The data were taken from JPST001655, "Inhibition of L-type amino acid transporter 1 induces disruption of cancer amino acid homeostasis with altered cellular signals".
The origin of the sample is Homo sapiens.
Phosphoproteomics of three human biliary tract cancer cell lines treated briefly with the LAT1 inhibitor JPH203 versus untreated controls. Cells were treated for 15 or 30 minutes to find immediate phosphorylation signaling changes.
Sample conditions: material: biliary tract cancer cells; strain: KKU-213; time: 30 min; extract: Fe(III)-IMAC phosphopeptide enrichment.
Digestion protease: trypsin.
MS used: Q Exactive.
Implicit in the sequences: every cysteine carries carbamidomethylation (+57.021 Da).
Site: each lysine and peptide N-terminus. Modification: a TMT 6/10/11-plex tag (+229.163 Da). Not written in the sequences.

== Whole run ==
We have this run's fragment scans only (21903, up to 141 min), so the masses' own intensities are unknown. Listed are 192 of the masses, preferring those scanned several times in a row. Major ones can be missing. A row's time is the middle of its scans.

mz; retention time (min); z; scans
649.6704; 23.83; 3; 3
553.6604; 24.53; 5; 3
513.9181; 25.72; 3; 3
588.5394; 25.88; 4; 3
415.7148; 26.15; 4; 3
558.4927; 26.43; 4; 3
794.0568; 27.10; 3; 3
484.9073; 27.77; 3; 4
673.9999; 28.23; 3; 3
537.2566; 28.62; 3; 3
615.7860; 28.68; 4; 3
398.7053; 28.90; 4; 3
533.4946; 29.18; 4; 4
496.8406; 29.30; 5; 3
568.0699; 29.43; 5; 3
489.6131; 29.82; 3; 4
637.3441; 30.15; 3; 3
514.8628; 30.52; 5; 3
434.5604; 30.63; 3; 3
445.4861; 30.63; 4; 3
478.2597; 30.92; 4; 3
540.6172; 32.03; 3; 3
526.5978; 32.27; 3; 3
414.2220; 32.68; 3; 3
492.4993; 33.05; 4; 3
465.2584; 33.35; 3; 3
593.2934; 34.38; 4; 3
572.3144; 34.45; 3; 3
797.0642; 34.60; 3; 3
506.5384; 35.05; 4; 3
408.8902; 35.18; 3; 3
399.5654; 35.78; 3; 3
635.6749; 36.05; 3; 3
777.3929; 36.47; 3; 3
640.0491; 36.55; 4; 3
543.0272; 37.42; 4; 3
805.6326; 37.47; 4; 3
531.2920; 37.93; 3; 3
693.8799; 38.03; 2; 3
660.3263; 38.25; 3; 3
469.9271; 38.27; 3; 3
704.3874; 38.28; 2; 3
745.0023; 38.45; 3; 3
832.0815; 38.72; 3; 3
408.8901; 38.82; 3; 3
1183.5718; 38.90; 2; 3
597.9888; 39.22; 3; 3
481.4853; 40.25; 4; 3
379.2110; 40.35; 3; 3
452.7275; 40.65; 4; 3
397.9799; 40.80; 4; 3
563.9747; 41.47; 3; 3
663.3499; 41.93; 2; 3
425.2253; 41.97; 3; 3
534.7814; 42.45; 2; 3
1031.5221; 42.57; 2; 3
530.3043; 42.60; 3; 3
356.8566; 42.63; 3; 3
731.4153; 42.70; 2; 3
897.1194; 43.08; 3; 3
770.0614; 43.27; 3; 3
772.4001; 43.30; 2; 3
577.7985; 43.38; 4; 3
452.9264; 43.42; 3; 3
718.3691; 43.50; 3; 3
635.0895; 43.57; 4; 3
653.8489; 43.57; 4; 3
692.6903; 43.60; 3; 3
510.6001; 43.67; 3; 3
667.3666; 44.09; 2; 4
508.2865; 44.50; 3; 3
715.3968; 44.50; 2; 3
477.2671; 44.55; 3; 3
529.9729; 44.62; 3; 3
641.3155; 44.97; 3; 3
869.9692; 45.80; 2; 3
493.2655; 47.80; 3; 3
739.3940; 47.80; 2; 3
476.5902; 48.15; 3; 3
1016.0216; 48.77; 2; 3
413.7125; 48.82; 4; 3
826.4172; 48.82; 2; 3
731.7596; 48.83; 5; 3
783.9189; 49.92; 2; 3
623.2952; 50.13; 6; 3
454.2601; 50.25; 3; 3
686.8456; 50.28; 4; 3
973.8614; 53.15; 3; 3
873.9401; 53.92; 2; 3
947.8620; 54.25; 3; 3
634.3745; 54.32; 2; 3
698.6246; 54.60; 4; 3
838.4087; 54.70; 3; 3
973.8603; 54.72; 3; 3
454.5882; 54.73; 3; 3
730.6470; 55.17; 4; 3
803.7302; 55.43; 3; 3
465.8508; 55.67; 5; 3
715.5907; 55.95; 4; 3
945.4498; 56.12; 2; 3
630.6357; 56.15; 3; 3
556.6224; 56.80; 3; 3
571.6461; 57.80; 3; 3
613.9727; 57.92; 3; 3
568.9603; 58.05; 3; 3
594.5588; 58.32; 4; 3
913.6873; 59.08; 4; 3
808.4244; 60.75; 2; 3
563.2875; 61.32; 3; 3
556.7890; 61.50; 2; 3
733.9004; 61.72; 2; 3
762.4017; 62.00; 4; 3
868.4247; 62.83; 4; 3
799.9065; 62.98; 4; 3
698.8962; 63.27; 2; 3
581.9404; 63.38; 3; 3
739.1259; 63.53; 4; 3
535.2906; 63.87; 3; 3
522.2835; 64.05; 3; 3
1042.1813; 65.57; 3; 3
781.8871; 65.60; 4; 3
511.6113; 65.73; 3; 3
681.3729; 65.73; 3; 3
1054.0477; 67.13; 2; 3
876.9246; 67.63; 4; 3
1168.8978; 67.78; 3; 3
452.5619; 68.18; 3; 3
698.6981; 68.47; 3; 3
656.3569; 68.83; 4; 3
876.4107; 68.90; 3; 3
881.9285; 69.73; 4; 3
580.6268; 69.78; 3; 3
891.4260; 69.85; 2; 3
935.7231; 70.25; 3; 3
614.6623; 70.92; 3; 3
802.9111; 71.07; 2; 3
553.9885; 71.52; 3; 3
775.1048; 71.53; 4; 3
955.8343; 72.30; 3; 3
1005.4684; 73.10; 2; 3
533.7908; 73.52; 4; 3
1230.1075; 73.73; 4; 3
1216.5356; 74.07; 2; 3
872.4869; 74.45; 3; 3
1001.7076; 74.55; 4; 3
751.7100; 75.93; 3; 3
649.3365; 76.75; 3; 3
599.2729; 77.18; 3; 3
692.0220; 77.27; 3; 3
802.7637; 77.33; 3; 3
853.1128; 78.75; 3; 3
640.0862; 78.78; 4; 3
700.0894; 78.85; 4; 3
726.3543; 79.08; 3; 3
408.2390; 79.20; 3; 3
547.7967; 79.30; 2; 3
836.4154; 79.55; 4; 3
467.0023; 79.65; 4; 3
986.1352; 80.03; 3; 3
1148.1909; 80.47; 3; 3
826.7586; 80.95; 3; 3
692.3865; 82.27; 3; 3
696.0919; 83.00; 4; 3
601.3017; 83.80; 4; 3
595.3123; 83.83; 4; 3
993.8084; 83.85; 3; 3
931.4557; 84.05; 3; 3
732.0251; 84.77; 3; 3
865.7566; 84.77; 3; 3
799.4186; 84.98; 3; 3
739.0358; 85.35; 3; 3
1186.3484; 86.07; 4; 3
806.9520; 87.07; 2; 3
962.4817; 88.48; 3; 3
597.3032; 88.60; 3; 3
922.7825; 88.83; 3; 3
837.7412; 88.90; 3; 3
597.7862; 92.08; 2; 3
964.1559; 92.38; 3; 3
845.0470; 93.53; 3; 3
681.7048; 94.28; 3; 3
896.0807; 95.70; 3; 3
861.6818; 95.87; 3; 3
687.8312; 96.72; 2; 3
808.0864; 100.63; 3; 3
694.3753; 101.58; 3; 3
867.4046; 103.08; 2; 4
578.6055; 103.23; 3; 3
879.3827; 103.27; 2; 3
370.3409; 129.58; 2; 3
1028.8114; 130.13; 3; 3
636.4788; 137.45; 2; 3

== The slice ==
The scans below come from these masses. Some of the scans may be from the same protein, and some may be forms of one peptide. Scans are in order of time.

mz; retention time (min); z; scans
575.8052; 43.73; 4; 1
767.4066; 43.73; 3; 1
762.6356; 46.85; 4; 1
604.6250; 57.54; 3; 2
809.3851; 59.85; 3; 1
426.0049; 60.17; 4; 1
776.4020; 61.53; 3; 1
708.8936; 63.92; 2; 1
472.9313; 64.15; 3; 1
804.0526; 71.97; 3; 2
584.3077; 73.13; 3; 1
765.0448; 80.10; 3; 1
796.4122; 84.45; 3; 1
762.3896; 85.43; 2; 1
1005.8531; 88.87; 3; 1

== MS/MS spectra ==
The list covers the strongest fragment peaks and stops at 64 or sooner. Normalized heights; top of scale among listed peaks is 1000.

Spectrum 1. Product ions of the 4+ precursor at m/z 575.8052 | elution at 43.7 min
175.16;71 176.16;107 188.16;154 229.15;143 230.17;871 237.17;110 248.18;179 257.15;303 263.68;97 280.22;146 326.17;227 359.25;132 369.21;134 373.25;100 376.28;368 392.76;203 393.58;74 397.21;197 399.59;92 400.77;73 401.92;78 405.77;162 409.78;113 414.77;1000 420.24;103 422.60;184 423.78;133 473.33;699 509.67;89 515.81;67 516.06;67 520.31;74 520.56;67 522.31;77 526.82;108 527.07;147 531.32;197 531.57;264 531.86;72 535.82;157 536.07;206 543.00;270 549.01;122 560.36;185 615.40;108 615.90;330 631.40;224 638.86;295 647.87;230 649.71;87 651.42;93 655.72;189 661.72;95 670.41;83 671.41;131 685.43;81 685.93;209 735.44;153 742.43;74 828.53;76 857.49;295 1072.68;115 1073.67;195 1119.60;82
Fragment ions: {"y1 +K": 376.28, "y2 +P": 473.33, "y2++": 237.17, "y3 +S": 560.36, "y4 +A": 631.40, "y6 +PE": 857.49, "b3++ +KGT": 373.25, "b7++": 638.86, "y5-H2O": 742.43, "b4-H3PO4": 828.53, "b4-H3PO4++": 414.77, "intact tag": 230.17}
Proposed sequence: KGTT(+79.97)PPRS(+79.97)PEASPK
Confidence: 98%
Competing matches: none
Protein: Junctophilin-1 (JPH1, Q9HDC5)

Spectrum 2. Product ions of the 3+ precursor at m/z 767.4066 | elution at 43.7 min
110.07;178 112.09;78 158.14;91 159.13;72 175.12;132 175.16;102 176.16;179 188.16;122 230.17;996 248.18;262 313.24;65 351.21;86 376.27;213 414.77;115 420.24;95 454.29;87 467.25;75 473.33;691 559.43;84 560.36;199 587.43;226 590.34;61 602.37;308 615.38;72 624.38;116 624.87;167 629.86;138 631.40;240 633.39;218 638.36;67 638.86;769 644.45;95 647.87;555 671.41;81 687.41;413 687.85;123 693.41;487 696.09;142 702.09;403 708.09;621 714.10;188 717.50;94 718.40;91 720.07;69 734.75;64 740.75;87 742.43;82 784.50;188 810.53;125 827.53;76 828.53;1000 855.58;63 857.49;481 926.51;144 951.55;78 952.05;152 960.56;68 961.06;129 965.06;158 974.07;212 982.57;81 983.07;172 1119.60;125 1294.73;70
The same neutral mass as scan 1, in a different charge state and at about the same time. The peaks in common include that scan's b7++, y1, y2, y3, y4 and y6.
Fragment ions: {"y1 +K": 376.27, "y2 +P": 473.33, "y3 +S": 560.36, "y4 +A": 631.40, "y6 +PE": 857.49, "y10++": 687.85, "b1 +K": 587.43, "b2 +G": 644.45, "b4 +TT(+79.97)": 926.51, "b7++ +PPR": 638.86, "y5-H2O": 742.43, "y9-H3PO4++": 590.34, "b4-H3PO4": 828.53, "b4-H3PO4++": 414.77, "b7-H2O++": 629.86, "a1": 559.43, "a3": 717.50, "precursor-H3PO4+++": 734.75, "int PPR": 351.21, "imm R-NH3": 112.09, "intact tag": 230.17}
Proposed sequence: KGTT(+79.97)PPRS(+79.97)PEASPK
Confidence: 80%
Competing matches: KGT(+79.97)TPPRS(+79.97)PEASPK (confidence 15%)
The peaks do not settle the modification site.
Protein: Junctophilin-1 (JPH1, Q9HDC5)

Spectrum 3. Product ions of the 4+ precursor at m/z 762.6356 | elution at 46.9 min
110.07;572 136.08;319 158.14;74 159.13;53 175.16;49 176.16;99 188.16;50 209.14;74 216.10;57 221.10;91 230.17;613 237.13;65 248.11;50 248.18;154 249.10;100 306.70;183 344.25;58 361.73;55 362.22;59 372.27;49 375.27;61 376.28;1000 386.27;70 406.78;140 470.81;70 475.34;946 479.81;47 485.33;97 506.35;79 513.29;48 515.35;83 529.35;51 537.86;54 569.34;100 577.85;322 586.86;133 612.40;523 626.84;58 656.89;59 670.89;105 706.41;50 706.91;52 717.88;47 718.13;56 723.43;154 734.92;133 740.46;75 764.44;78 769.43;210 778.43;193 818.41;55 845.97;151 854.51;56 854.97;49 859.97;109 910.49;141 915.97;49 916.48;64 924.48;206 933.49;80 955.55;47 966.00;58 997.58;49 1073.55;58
Fragment ions: {"y1 +K": 376.28, "y2 +V": 475.34, "y3 +H": 612.40, "y3++": 306.70, "y4 +Q": 740.46, "y5 +N": 854.51, "y6 +T": 955.55, "b1 +R": 386.27, "b2++ +K": 372.27, "b6++": 626.84, "y4-NH3": 723.43, "y4-NH3++": 362.22, "b3-H3PO4++": 406.78, "b4-H3PO4++": 470.81, "b6-H3PO4++": 577.85, "b8-H3PO4++": 670.89, "b9-H3PO4++": 706.41, "b10-H3PO4++": 734.92, "b11-H3PO4++": 778.43, "b11-H2O++": 818.41, "b12-H3PO4++": 859.97, "b13-H3PO4++": 924.48, "int HV-CO": 209.14, "int TN": 216.10, "int HV": 237.13, "imm H": 110.07, "imm Y": 136.08, "intact tag": 230.17, "b9-H3PO4++ isotope": 706.91}
Proposed sequence: RKS(+79.97)QVN(+0.98)GEAGSYEM(+15.99)TNQHVK
Confidence: 90%
Competing matches: none
Protein: CTD small phosphatase-like protein 2 (CTDSPL2, Q05D32)

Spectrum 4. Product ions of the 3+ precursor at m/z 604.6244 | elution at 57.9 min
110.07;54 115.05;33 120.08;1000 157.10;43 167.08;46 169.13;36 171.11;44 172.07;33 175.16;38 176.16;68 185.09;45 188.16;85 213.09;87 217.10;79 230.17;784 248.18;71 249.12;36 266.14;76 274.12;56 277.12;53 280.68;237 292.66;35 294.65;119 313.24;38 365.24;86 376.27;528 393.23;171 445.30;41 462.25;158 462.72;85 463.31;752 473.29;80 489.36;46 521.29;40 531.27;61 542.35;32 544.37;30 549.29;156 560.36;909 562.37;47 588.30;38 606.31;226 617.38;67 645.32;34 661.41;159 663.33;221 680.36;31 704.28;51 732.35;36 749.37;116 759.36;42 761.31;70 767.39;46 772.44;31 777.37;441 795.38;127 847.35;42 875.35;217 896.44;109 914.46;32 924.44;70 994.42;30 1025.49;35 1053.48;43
Fragment ions: {"y1 +K": 376.27, "y2 +S": 463.31, "y3 +P": 560.36, "y3++": 280.68, "y4 +T": 661.41, "b1 +Y": 393.23, "b4 +S(+79.97)SG": 704.28, "b5 +G": 761.31, "b6 +N": 875.35, "y2-H2O": 445.30, "y3-H2O": 542.35, "y5-H2O": 772.44, "b2-H3PO4": 462.25, "b3-H3PO4": 549.29, "b4-H3PO4": 606.31, "b5-H3PO4": 663.33, "b6-H3PO4": 777.37, "b7-H3PO4": 924.44, "b8-H3PO4": 1053.48, "a1": 365.24, "a6": 847.35, "int GG": 115.05, "int PS-CO": 157.10, "int PS-H2O": 167.08, "int GN": 172.07, "int PS": 185.09, "int FE-CO": 249.12, "int FE": 277.12, "imm F": 120.08, "intact tag": 230.17}
Proposed sequence: YS(+79.97)SGGNFETPSK
Confidence: 80%
Competing matches: YSS(+79.97)GGNFETPSK (confidence 20%)
The peaks do not settle the modification site.
Protein: Occludin (OCLN, Q16625)

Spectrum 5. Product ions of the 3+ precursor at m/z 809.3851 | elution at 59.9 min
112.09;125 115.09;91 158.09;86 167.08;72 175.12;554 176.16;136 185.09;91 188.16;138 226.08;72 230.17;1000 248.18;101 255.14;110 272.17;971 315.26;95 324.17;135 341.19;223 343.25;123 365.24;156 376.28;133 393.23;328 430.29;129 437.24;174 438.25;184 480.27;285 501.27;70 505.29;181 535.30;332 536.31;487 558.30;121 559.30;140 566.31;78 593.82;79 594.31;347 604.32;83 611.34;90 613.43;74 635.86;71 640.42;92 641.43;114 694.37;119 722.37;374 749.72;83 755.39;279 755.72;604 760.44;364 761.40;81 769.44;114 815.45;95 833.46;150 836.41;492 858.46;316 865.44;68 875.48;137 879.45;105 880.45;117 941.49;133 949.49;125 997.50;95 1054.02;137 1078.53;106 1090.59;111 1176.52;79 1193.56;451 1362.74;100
Fragment ions: {"y1 +R": 175.12, "y2 +P": 272.17, "b1 +Y": 393.23, "b2 +S": 480.27, "b3 +N": 594.31, "b4 +Q": 722.37, "b5 +N": 836.41, "b6 +L": 949.49, "b7 +E": 1078.53, "b8 +D": 1193.56, "y1-NH3": 158.09, "y2-NH3": 255.14, "y3-H3PO4": 341.19, "y4-H3PO4": 438.25, "y5-H3PO4": 535.30, "y8-H3PO4": 875.48, "b8-NH3": 1176.52, "a1": 365.24, "a3": 566.31, "a4": 694.37, "int PS-H2O": 167.08, "int PS": 185.09, "imm R-NH3": 112.09, "intact tag": 230.17}
Proposed sequence: YSNQNLEDLM(+15.99)PSRPPS(+79.97)PR
Confidence: 99%
Competing matches: none
Protein: Protocadherin Fat 2 (FAT2, Q9NYQ8)

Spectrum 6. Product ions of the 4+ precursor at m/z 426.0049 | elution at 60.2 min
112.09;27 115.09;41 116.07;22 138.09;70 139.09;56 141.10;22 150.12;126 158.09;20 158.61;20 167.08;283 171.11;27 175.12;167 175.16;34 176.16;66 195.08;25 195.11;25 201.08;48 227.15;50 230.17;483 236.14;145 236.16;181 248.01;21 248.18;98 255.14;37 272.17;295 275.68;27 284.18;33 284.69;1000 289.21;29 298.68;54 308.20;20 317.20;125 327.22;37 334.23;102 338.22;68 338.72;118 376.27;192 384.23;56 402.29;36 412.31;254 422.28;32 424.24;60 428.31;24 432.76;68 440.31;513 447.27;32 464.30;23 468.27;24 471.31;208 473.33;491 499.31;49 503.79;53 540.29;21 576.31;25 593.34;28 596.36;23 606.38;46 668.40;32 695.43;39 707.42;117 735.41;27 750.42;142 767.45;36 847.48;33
Fragment ions: {"y1 +R": 175.12, "y2 +P": 272.17, "y6": 767.45, "y6++": 384.23, "y7++ +P": 432.76, "y8++ +A": 468.27, "y9++ +A": 503.79, "b1 +S": 317.20, "b3 +LS(-18.01)": 499.31, "b4 +P": 596.36, "b5 +V": 695.43, "y1-NH3": 158.09, "y2-NH3": 255.14, "y4-NH3": 540.29, "y6-NH3": 750.42, "y7-NH3": 847.48, "y7-NH3++": 424.24, "y11-NH3++": 593.34, "a1": 289.21, "a2": 402.29, "a3": 471.31, "int PPL": 308.20, "int PPLR": 464.30, "imm R-NH3": 112.09, "intact tag": 230.17}
Proposed sequence: SLS(-18.01)PVAAPPLREPR
Confidence: 80%
Competing matches: S(-18.01)LSPVAAPPLREPR (confidence 5%); another sequence or form (confidence 15%)
The peaks do not settle the modification site.
Protein: Putative RNA-binding protein 15B (RBM15B, Q8NDT2)

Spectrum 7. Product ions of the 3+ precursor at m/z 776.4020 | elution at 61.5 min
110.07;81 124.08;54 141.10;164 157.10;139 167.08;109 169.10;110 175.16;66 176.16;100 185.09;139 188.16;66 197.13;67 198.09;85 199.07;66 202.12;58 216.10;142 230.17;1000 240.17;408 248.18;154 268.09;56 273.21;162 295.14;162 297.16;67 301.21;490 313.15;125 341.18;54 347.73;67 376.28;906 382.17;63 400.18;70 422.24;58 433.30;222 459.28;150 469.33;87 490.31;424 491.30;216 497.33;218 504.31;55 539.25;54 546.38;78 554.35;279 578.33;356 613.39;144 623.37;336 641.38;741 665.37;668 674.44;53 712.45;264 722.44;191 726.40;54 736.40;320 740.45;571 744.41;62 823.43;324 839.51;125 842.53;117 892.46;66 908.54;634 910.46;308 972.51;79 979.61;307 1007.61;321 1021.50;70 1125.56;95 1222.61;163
Fragment ions: {"y1 +K": 376.28, "y2 +D": 491.30, "y3 +S": 578.33, "y4 +S": 665.37, "y5 +A": 736.40, "y6 +S": 823.43, "y7 +S": 910.46, "y9 +SQ": 1125.56, "y10 +P": 1222.61, "b1 +A": 301.21, "b3 +PV": 497.33, "b4 +G": 554.35, "b5 +S": 641.38, "b6 +V": 740.45, "b7 +V": 839.51, "y7-H2O": 892.46, "y8-NH3": 1021.50, "b5-H2O": 623.37, "b6-H2O": 722.44, "b8-H3PO4": 908.54, "b9-H3PO4": 1007.61, "a1": 273.21, "a3": 469.33, "a5": 613.39, "a6": 712.45, "int VG": 157.10, "int PS-H2O": 167.08, "int PS": 185.09, "int PV": 197.13, "int SQ-H2O": 198.09, "int SQ": 216.10, "int PSQ-H2O": 295.14, "int PSQ": 313.15, "int PVGS": 341.18, "int PSQS": 400.18, "intact tag": 230.17}
Proposed sequence: APVGSVVS(+79.97)VPSQSSASSDK
Confidence: 99%
Competing matches: none
Protein: Arf-GAP domain and FG repeat-containing protein 1 (AGFG1, P52594)

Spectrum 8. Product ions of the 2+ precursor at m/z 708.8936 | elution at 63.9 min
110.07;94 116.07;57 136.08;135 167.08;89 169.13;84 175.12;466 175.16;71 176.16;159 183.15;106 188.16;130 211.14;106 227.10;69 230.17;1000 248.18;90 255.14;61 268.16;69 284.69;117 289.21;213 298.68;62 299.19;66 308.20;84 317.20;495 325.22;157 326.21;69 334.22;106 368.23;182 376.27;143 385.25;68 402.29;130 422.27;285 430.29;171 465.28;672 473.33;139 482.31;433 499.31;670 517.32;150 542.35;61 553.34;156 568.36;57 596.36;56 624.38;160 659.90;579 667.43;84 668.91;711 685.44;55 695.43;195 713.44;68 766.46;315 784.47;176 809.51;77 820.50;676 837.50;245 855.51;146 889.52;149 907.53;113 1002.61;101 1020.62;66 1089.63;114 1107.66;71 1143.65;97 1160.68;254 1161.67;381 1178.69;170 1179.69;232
Fragment ions: {"y1 +R": 175.12, "y3 +PL": 385.25, "y4 +P": 482.31, "y5 +A": 553.34, "y6 +A": 624.38, "y8 +PV": 820.50, "b1 +S": 317.20, "b2 +L": 430.29, "y3-NH3": 368.23, "y4-NH3": 465.28, "y9-H3PO4": 889.52, "y10-H3PO4": 1002.61, "b3-H3PO4": 499.31, "b4-H3PO4": 596.36, "b5-H3PO4": 695.43, "b6-H3PO4": 766.46, "b7-H3PO4": 837.50, "a1": 289.21, "a2": 402.29, "precursor-H3PO4++": 659.90, "int PL-CO": 183.15, "int PL": 211.14, "int PVA": 268.16, "int PPL": 308.20, "intact tag": 230.17}
Proposed sequence: SLS(+79.97)PVAAPPLR
Confidence: 99%
Competing matches: none
Protein: Putative RNA-binding protein 15B (RBM15B, Q8NDT2)

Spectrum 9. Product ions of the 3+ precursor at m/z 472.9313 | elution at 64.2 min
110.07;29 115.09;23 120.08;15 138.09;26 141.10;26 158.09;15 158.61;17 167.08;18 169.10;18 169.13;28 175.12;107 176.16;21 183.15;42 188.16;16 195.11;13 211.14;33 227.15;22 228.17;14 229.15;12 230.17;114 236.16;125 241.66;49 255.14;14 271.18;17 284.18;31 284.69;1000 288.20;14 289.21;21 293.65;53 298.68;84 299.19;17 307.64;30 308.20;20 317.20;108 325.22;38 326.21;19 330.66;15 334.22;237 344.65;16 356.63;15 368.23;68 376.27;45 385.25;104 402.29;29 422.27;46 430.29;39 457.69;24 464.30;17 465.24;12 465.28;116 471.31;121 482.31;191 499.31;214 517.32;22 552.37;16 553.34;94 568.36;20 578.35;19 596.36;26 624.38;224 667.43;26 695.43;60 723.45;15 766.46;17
The same neutral mass as scan 8, at another charge and at about the same time. Recurring here: scan 8's b1, b2, y1, y3, y4, y5 and y6.
Fragment ions: {"y1 +R": 175.12, "y2 +L": 288.20, "y3 +P": 385.25, "y4 +P": 482.31, "y4++": 241.66, "y5 +A": 553.34, "y6 +A": 624.38, "y7 +V": 723.45, "b1 +S": 317.20, "b2 +L": 430.29, "y1-NH3": 158.09, "y2-NH3": 271.18, "y3-NH3": 368.23, "y4-H2O": 464.30, "y4-NH3": 465.28, "b3-H3PO4": 499.31, "b4-H3PO4": 596.36, "b5-H3PO4": 695.43, "b6-H3PO4": 766.46, "a1": 289.21, "a2": 402.29, "int PPL": 308.20, "intact tag": 230.17}
Proposed sequence: SLS(+79.97)PVAAPPLR
Confidence: 99%
Competing matches: none
Protein: Putative RNA-binding protein 15B (RBM15B, Q8NDT2)

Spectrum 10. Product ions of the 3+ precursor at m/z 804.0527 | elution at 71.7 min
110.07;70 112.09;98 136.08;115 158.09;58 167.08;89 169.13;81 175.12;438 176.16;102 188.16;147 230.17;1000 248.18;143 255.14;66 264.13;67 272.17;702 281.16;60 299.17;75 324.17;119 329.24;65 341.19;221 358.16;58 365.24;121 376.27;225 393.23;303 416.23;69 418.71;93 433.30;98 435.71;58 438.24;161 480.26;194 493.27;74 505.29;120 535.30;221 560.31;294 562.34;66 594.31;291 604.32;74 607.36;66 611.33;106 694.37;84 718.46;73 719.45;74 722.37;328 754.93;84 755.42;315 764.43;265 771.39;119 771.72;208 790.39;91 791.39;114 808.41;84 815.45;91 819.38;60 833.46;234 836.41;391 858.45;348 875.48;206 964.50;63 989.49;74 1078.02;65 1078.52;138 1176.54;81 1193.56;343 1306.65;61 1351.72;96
Relative to scan 5, the neutral mass is about 16.00 Da lighter. Shared peaks include scan 5's b1, b2, b3, b4, b5, b8, y1 and y2.
Fragment ions: {"y1 +R": 175.12, "y2 +P": 272.17, "b1 +Y": 393.23, "b2 +S": 480.26, "b3 +N": 594.31, "b4 +Q": 722.37, "b5 +N": 836.41, "b8 +LED": 1193.56, "b9 +L": 1306.65, "y1-NH3": 158.09, "y2-NH3": 255.14, "y3-H3PO4": 341.19, "y4-H3PO4": 438.24, "y5-H3PO4": 535.30, "y8-H3PO4": 875.48, "y10-H3PO4++": 560.31, "b5-NH3": 819.38, "b8-NH3": 1176.54, "a1": 365.24, "a4": 694.37, "a5": 808.41, "precursor-H3PO4+++": 771.39, "int LED": 358.16, "imm R-NH3": 112.09, "imm Y": 136.08, "intact tag": 230.17, "precursor-H3PO4+++ isotope": 771.72}
Proposed sequence: YSNQNLEDLMPSRPPS(+79.97)PR
Confidence: 99%
Competing matches: none
Protein: Protocadherin Fat 2 (FAT2, Q9NYQ8)

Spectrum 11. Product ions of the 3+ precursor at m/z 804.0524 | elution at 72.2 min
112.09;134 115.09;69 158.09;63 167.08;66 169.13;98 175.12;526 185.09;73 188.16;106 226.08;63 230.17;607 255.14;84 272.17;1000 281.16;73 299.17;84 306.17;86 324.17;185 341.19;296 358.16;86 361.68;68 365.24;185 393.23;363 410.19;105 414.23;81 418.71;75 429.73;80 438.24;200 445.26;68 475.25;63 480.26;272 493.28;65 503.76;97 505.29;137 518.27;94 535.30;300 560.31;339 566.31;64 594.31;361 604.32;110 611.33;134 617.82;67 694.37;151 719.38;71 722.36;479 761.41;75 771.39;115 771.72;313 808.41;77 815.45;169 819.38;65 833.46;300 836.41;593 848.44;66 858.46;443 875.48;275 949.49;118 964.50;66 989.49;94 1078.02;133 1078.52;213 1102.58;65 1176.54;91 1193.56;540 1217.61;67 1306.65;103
The same precursor as scan 10. Shared peaks include that scan's b2, b3, b4, b5, b8, b9, y1 and y2.
Fragment ions: {"y1 +R": 175.12, "y2 +P": 272.17, "b1 +Y": 393.23, "b2 +S": 480.26, "b3 +N": 594.31, "b4 +Q": 722.36, "b5 +N": 836.41, "b6 +L": 949.49, "b8 +ED": 1193.56, "b9 +L": 1306.65, "y1-NH3": 158.09, "y2-NH3": 255.14, "y3-H3PO4": 341.19, "y4-H3PO4": 438.24, "y5-H3PO4": 535.30, "y8-H3PO4": 875.48, "y9-H3PO4++": 503.76, "y10-H3PO4++": 560.31, "y11-H3PO4++": 617.82, "b5-NH3": 819.38, "b8-NH3": 1176.54, "a1": 365.24, "a3": 566.31, "a4": 694.37, "a5": 808.41, "precursor-H3PO4+++": 771.39, "int PS-H2O": 167.08, "int PS": 185.09, "int LED": 358.16, "imm R-NH3": 112.09, "intact tag": 230.17}
Proposed sequence: YSNQNLEDLMPSRPPS(+79.97)PR
Confidence: 99%
Competing matches: none
Protein: Protocadherin Fat 2 (FAT2, Q9NYQ8)

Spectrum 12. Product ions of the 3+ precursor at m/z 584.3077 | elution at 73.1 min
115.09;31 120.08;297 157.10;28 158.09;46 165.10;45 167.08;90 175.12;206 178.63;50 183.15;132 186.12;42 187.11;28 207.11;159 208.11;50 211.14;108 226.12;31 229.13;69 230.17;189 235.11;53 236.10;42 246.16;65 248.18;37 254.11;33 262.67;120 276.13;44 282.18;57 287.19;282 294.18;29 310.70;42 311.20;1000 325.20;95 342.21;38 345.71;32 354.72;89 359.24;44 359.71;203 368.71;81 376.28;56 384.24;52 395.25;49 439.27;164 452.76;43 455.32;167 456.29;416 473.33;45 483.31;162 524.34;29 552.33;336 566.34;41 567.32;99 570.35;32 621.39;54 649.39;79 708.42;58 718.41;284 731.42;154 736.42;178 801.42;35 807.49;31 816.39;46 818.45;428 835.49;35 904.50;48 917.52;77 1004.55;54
Fragment ions: {"y1 +R": 175.12, "y2 +A": 246.16, "y3 +L": 359.24, "y4 +P": 456.29, "y6 +FQ": 731.42, "y7 +S": 818.45, "y8 +V": 917.52, "y9 +S": 1004.55, "b1 +G": 287.19, "b2 +P": 384.24, "b3 +V": 483.31, "y1-NH3": 158.09, "y2-NH3": 229.13, "y3-NH3": 342.21, "y4-NH3": 439.27, "y5-NH3": 567.32, "y7-NH3": 801.42, "b4-H3PO4": 552.33, "b5-H3PO4": 649.39, "b6-H3PO4": 736.42, "b6-H2O": 816.39, "b7-H3PO4": 835.49, "a3": 455.32, "int PL-CO": 183.15, "int SV": 187.11, "int SF-CO": 207.11, "int PL": 211.14, "int QP": 226.12, "int SF": 235.11, "int FQ": 276.13, "int PLA": 282.18, "imm F": 120.08, "intact tag": 230.17}
Proposed sequence: GPVS(+79.97)PSVSFQPLAR
Confidence: 99%
Competing matches: none
Protein: Mitochondrial antiviral-signaling protein (MAVS, Q7Z434)

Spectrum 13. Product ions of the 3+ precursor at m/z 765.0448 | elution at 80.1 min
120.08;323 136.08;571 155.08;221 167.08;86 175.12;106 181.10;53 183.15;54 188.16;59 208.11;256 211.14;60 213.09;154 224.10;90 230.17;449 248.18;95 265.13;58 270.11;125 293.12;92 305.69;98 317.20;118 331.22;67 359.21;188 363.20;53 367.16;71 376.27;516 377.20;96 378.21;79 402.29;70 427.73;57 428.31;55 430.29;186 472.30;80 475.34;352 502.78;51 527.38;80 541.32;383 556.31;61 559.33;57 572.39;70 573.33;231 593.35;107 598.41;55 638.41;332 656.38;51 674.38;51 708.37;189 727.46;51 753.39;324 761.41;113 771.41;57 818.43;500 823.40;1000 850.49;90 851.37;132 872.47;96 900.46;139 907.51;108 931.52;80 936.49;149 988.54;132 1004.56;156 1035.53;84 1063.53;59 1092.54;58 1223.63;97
Fragment ions: {"y1 +K": 376.27, "y2 +V": 475.34, "y3 +Y": 638.41, "y5 +PD": 850.49, "y6 +G": 907.51, "y7 +P": 1004.56, "y7++": 502.78, "b1 +E": 359.21, "b2 +L": 472.30, "b5 +S(+79.97)PD": 851.37, "b3-H3PO4": 541.32, "b6-H3PO4": 900.46, "b7-H3PO4": 1063.53, "a1": 331.22, "int GPD": 270.11, "int PGPD": 367.16, "imm F": 120.08, "imm Y": 136.08, "intact tag": 230.17}
Proposed sequence: ELS(+79.97)PDFYQPGPDYVK
Confidence: 99%
Competing matches: none
Protein: Junctophilin-1 (JPH1, Q9HDC5)

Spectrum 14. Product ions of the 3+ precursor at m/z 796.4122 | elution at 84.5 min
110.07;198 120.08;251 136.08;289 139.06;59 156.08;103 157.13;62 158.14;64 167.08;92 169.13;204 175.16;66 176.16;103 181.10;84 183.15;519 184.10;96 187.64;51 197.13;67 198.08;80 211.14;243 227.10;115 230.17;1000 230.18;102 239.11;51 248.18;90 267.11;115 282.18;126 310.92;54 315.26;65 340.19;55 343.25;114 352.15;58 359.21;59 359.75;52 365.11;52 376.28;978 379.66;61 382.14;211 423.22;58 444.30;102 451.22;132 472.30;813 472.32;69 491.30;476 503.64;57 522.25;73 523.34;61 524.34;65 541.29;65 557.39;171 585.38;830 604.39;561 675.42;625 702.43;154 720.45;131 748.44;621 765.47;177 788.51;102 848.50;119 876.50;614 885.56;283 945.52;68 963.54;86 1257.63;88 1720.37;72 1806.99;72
Fragment ions: {"y1 +K": 376.28, "y2 +D": 491.30, "y3 +L": 604.39, "y4 +A": 675.42, "y5 +I": 788.51, "y6 +P": 885.56, "b1 +L": 343.25, "b2 +E": 472.30, "b3 +I": 585.38, "b4 +Y": 748.44, "b5 +Q": 876.50, "b6 +S": 963.54, "b6-H2O": 945.52, "a1": 315.26, "a2": 444.30, "a3": 557.39, "a4": 720.45, "a5": 848.50, "int PI-CO": 183.15, "int PI": 211.14, "int EP": 227.10, "int PIA": 282.18, "int EPI": 340.19, "imm Y": 136.08, "intact tag": 230.17}
Proposed sequence: LEIYQSS(+79.97)QDEPIALDK
Confidence: 70%
Competing matches: LEIYQS(+79.97)SQDEPIALDK (confidence 25%)
The peaks do not settle the modification site.
Protein: Nucleolar protein 4-like (NOL4L, Q96MY1)

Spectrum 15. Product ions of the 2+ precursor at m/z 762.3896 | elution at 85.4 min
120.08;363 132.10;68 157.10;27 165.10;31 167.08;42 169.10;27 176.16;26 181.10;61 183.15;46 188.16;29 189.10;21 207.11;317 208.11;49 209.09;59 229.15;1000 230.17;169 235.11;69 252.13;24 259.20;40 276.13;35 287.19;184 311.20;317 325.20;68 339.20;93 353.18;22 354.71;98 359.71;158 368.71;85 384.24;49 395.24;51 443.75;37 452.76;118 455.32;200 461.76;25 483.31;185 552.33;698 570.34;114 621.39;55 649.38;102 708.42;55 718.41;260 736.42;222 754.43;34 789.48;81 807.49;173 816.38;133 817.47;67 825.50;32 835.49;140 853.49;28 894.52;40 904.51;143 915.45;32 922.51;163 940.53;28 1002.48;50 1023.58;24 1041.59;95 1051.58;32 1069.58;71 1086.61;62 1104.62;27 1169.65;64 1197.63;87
Against scan 12, this peptide measures about 227.14 Da lighter. The peaks in common include that scan's b1, b2 and b3. Moved by the same mass: that scan's y3 to 132.10 (y1 here), y4 to 229.15 (y2 here).
Fragment ions: {"y1 +L": 132.10, "y2 +P": 229.15, "b1 +G": 287.19, "b2 +P": 384.24, "b3 +V": 483.31, "y3-H2O": 339.20, "b4-H3PO4": 552.33, "b5-H3PO4": 649.38, "b6-H3PO4": 736.42, "b6-H2O": 816.38, "b7-H3PO4": 835.49, "b7-H2O": 915.45, "b8-H3PO4": 922.51, "b8-H2O": 1002.48, "b9-H3PO4": 1069.58, "b10-H3PO4": 1197.63, "a1": 259.20, "a3": 455.32, "int SF-CO": 207.11, "int SF": 235.11, "int FQ": 276.13, "imm F": 120.08, "intact tag": 230.17}
Proposed sequence: GPVS(+79.97)PSVSFQPL
Confidence: 95%
Competing matches: none
Protein: Mitochondrial antiviral-signaling protein (MAVS, Q7Z434)

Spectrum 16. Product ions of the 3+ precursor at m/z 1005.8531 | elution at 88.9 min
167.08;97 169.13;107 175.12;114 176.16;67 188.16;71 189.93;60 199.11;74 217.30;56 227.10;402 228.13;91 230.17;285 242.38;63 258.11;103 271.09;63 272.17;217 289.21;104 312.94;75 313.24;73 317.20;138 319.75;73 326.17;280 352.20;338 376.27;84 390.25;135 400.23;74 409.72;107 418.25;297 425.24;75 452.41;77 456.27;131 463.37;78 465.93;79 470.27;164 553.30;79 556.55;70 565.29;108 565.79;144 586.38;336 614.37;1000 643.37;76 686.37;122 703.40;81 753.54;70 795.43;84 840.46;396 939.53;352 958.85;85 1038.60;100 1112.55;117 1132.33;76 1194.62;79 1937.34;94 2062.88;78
Fragment ions: {"y1 +R": 175.12, "y2 +P": 272.17, "y3 +Q": 400.23, "y5 +FR": 703.40, "y5++": 352.20, "y6++ +D": 409.72, "y9++ +PVD": 565.29, "b1 +S": 317.20, "b2 +T": 418.25, "b4 +PV": 614.37, "b6 +PE": 840.46, "b7 +V": 939.53, "b8 +V": 1038.60, "y5-NH3": 686.37, "y9-NH3": 1112.55, "a1": 289.21, "a2": 390.25, "a4": 586.38, "int TP": 199.11, "int PE": 227.10, "int VQ": 228.13, "int QE": 258.11, "int VPE": 326.17, "int VPEV": 425.24, "int PEVVQ": 553.30, "intact tag": 230.17, "y9++ isotope": 565.79}
Proposed sequence: STPVPEVVQELPLTS(+79.97)PVDDFRQPR
Confidence: 85%
Competing matches: STPVPEVVQELPLT(+79.97)SPVDDFRQPR (confidence 10%)
The peaks do not settle the modification site.
Protein: Occludin (OCLN, Q16625)

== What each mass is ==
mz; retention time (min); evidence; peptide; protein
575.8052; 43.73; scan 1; KGTT(+79.97)PPRS(+79.97)PEASPK; JPH1
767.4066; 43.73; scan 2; KGTT(+79.97)PPRS(+79.97)PEASPK (site uncertain); JPH1
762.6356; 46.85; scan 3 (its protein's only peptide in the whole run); RKS(+79.97)QVN(+0.98)GEAGSYEM(+15.99)TNQHVK; CTDSPL2 (rests on one peptide)
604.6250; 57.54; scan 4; YS(+79.97)SGGNFETPSK (site uncertain); OCLN
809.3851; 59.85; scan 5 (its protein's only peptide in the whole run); YSNQNLEDLM(+15.99)PSRPPS(+79.97)PR; FAT2 (rests on one peptide)
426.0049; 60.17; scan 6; SLS(-18.01)PVAAPPLREPR (site uncertain); RBM15B
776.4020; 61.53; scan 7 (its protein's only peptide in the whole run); APVGSVVS(+79.97)VPSQSSASSDK; AGFG1 (rests on one peptide)
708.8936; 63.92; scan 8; SLS(+79.97)PVAAPPLR; RBM15B
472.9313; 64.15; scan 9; SLS(+79.97)PVAAPPLR; RBM15B
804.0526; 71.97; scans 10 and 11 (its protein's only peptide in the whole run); YSNQNLEDLMPSRPPS(+79.97)PR; FAT2 (rests on one peptide)
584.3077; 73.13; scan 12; GPVS(+79.97)PSVSFQPLAR; MAVS
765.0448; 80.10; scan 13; ELS(+79.97)PDFYQPGPDYVK; JPH1
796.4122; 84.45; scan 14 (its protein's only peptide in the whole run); LEIYQSS(+79.97)QDEPIALDK (site uncertain); NOL4L (rests on one peptide)
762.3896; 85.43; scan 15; GPVS(+79.97)PSVSFQPL; MAVS
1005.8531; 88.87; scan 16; STPVPEVVQELPLTS(+79.97)PVDDFRQPR (site uncertain); OCLN

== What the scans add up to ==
- Scans 1, 2 and 13: 2 peptides of Junctophilin-1 (JPH1, Q9HDC5). These scans cover residues 411-425 and 458-471 of its 661 residues.
- Scans 4 and 16: 2 peptides of Occludin (OCLN, Q16625). These scans cover residues 344-379 of its 522 residues.
- Scans 6, 8 and 9: 2 peptides of Putative RNA-binding protein 15B (RBM15B, Q8NDT2). These scans cover residues 265-278 of its 890 residues.
- Scans 12 and 15: 2 peptides of Mitochondrial antiviral-signaling protein (MAVS, Q7Z434). These scans cover residues 219-232 of its 540 residues.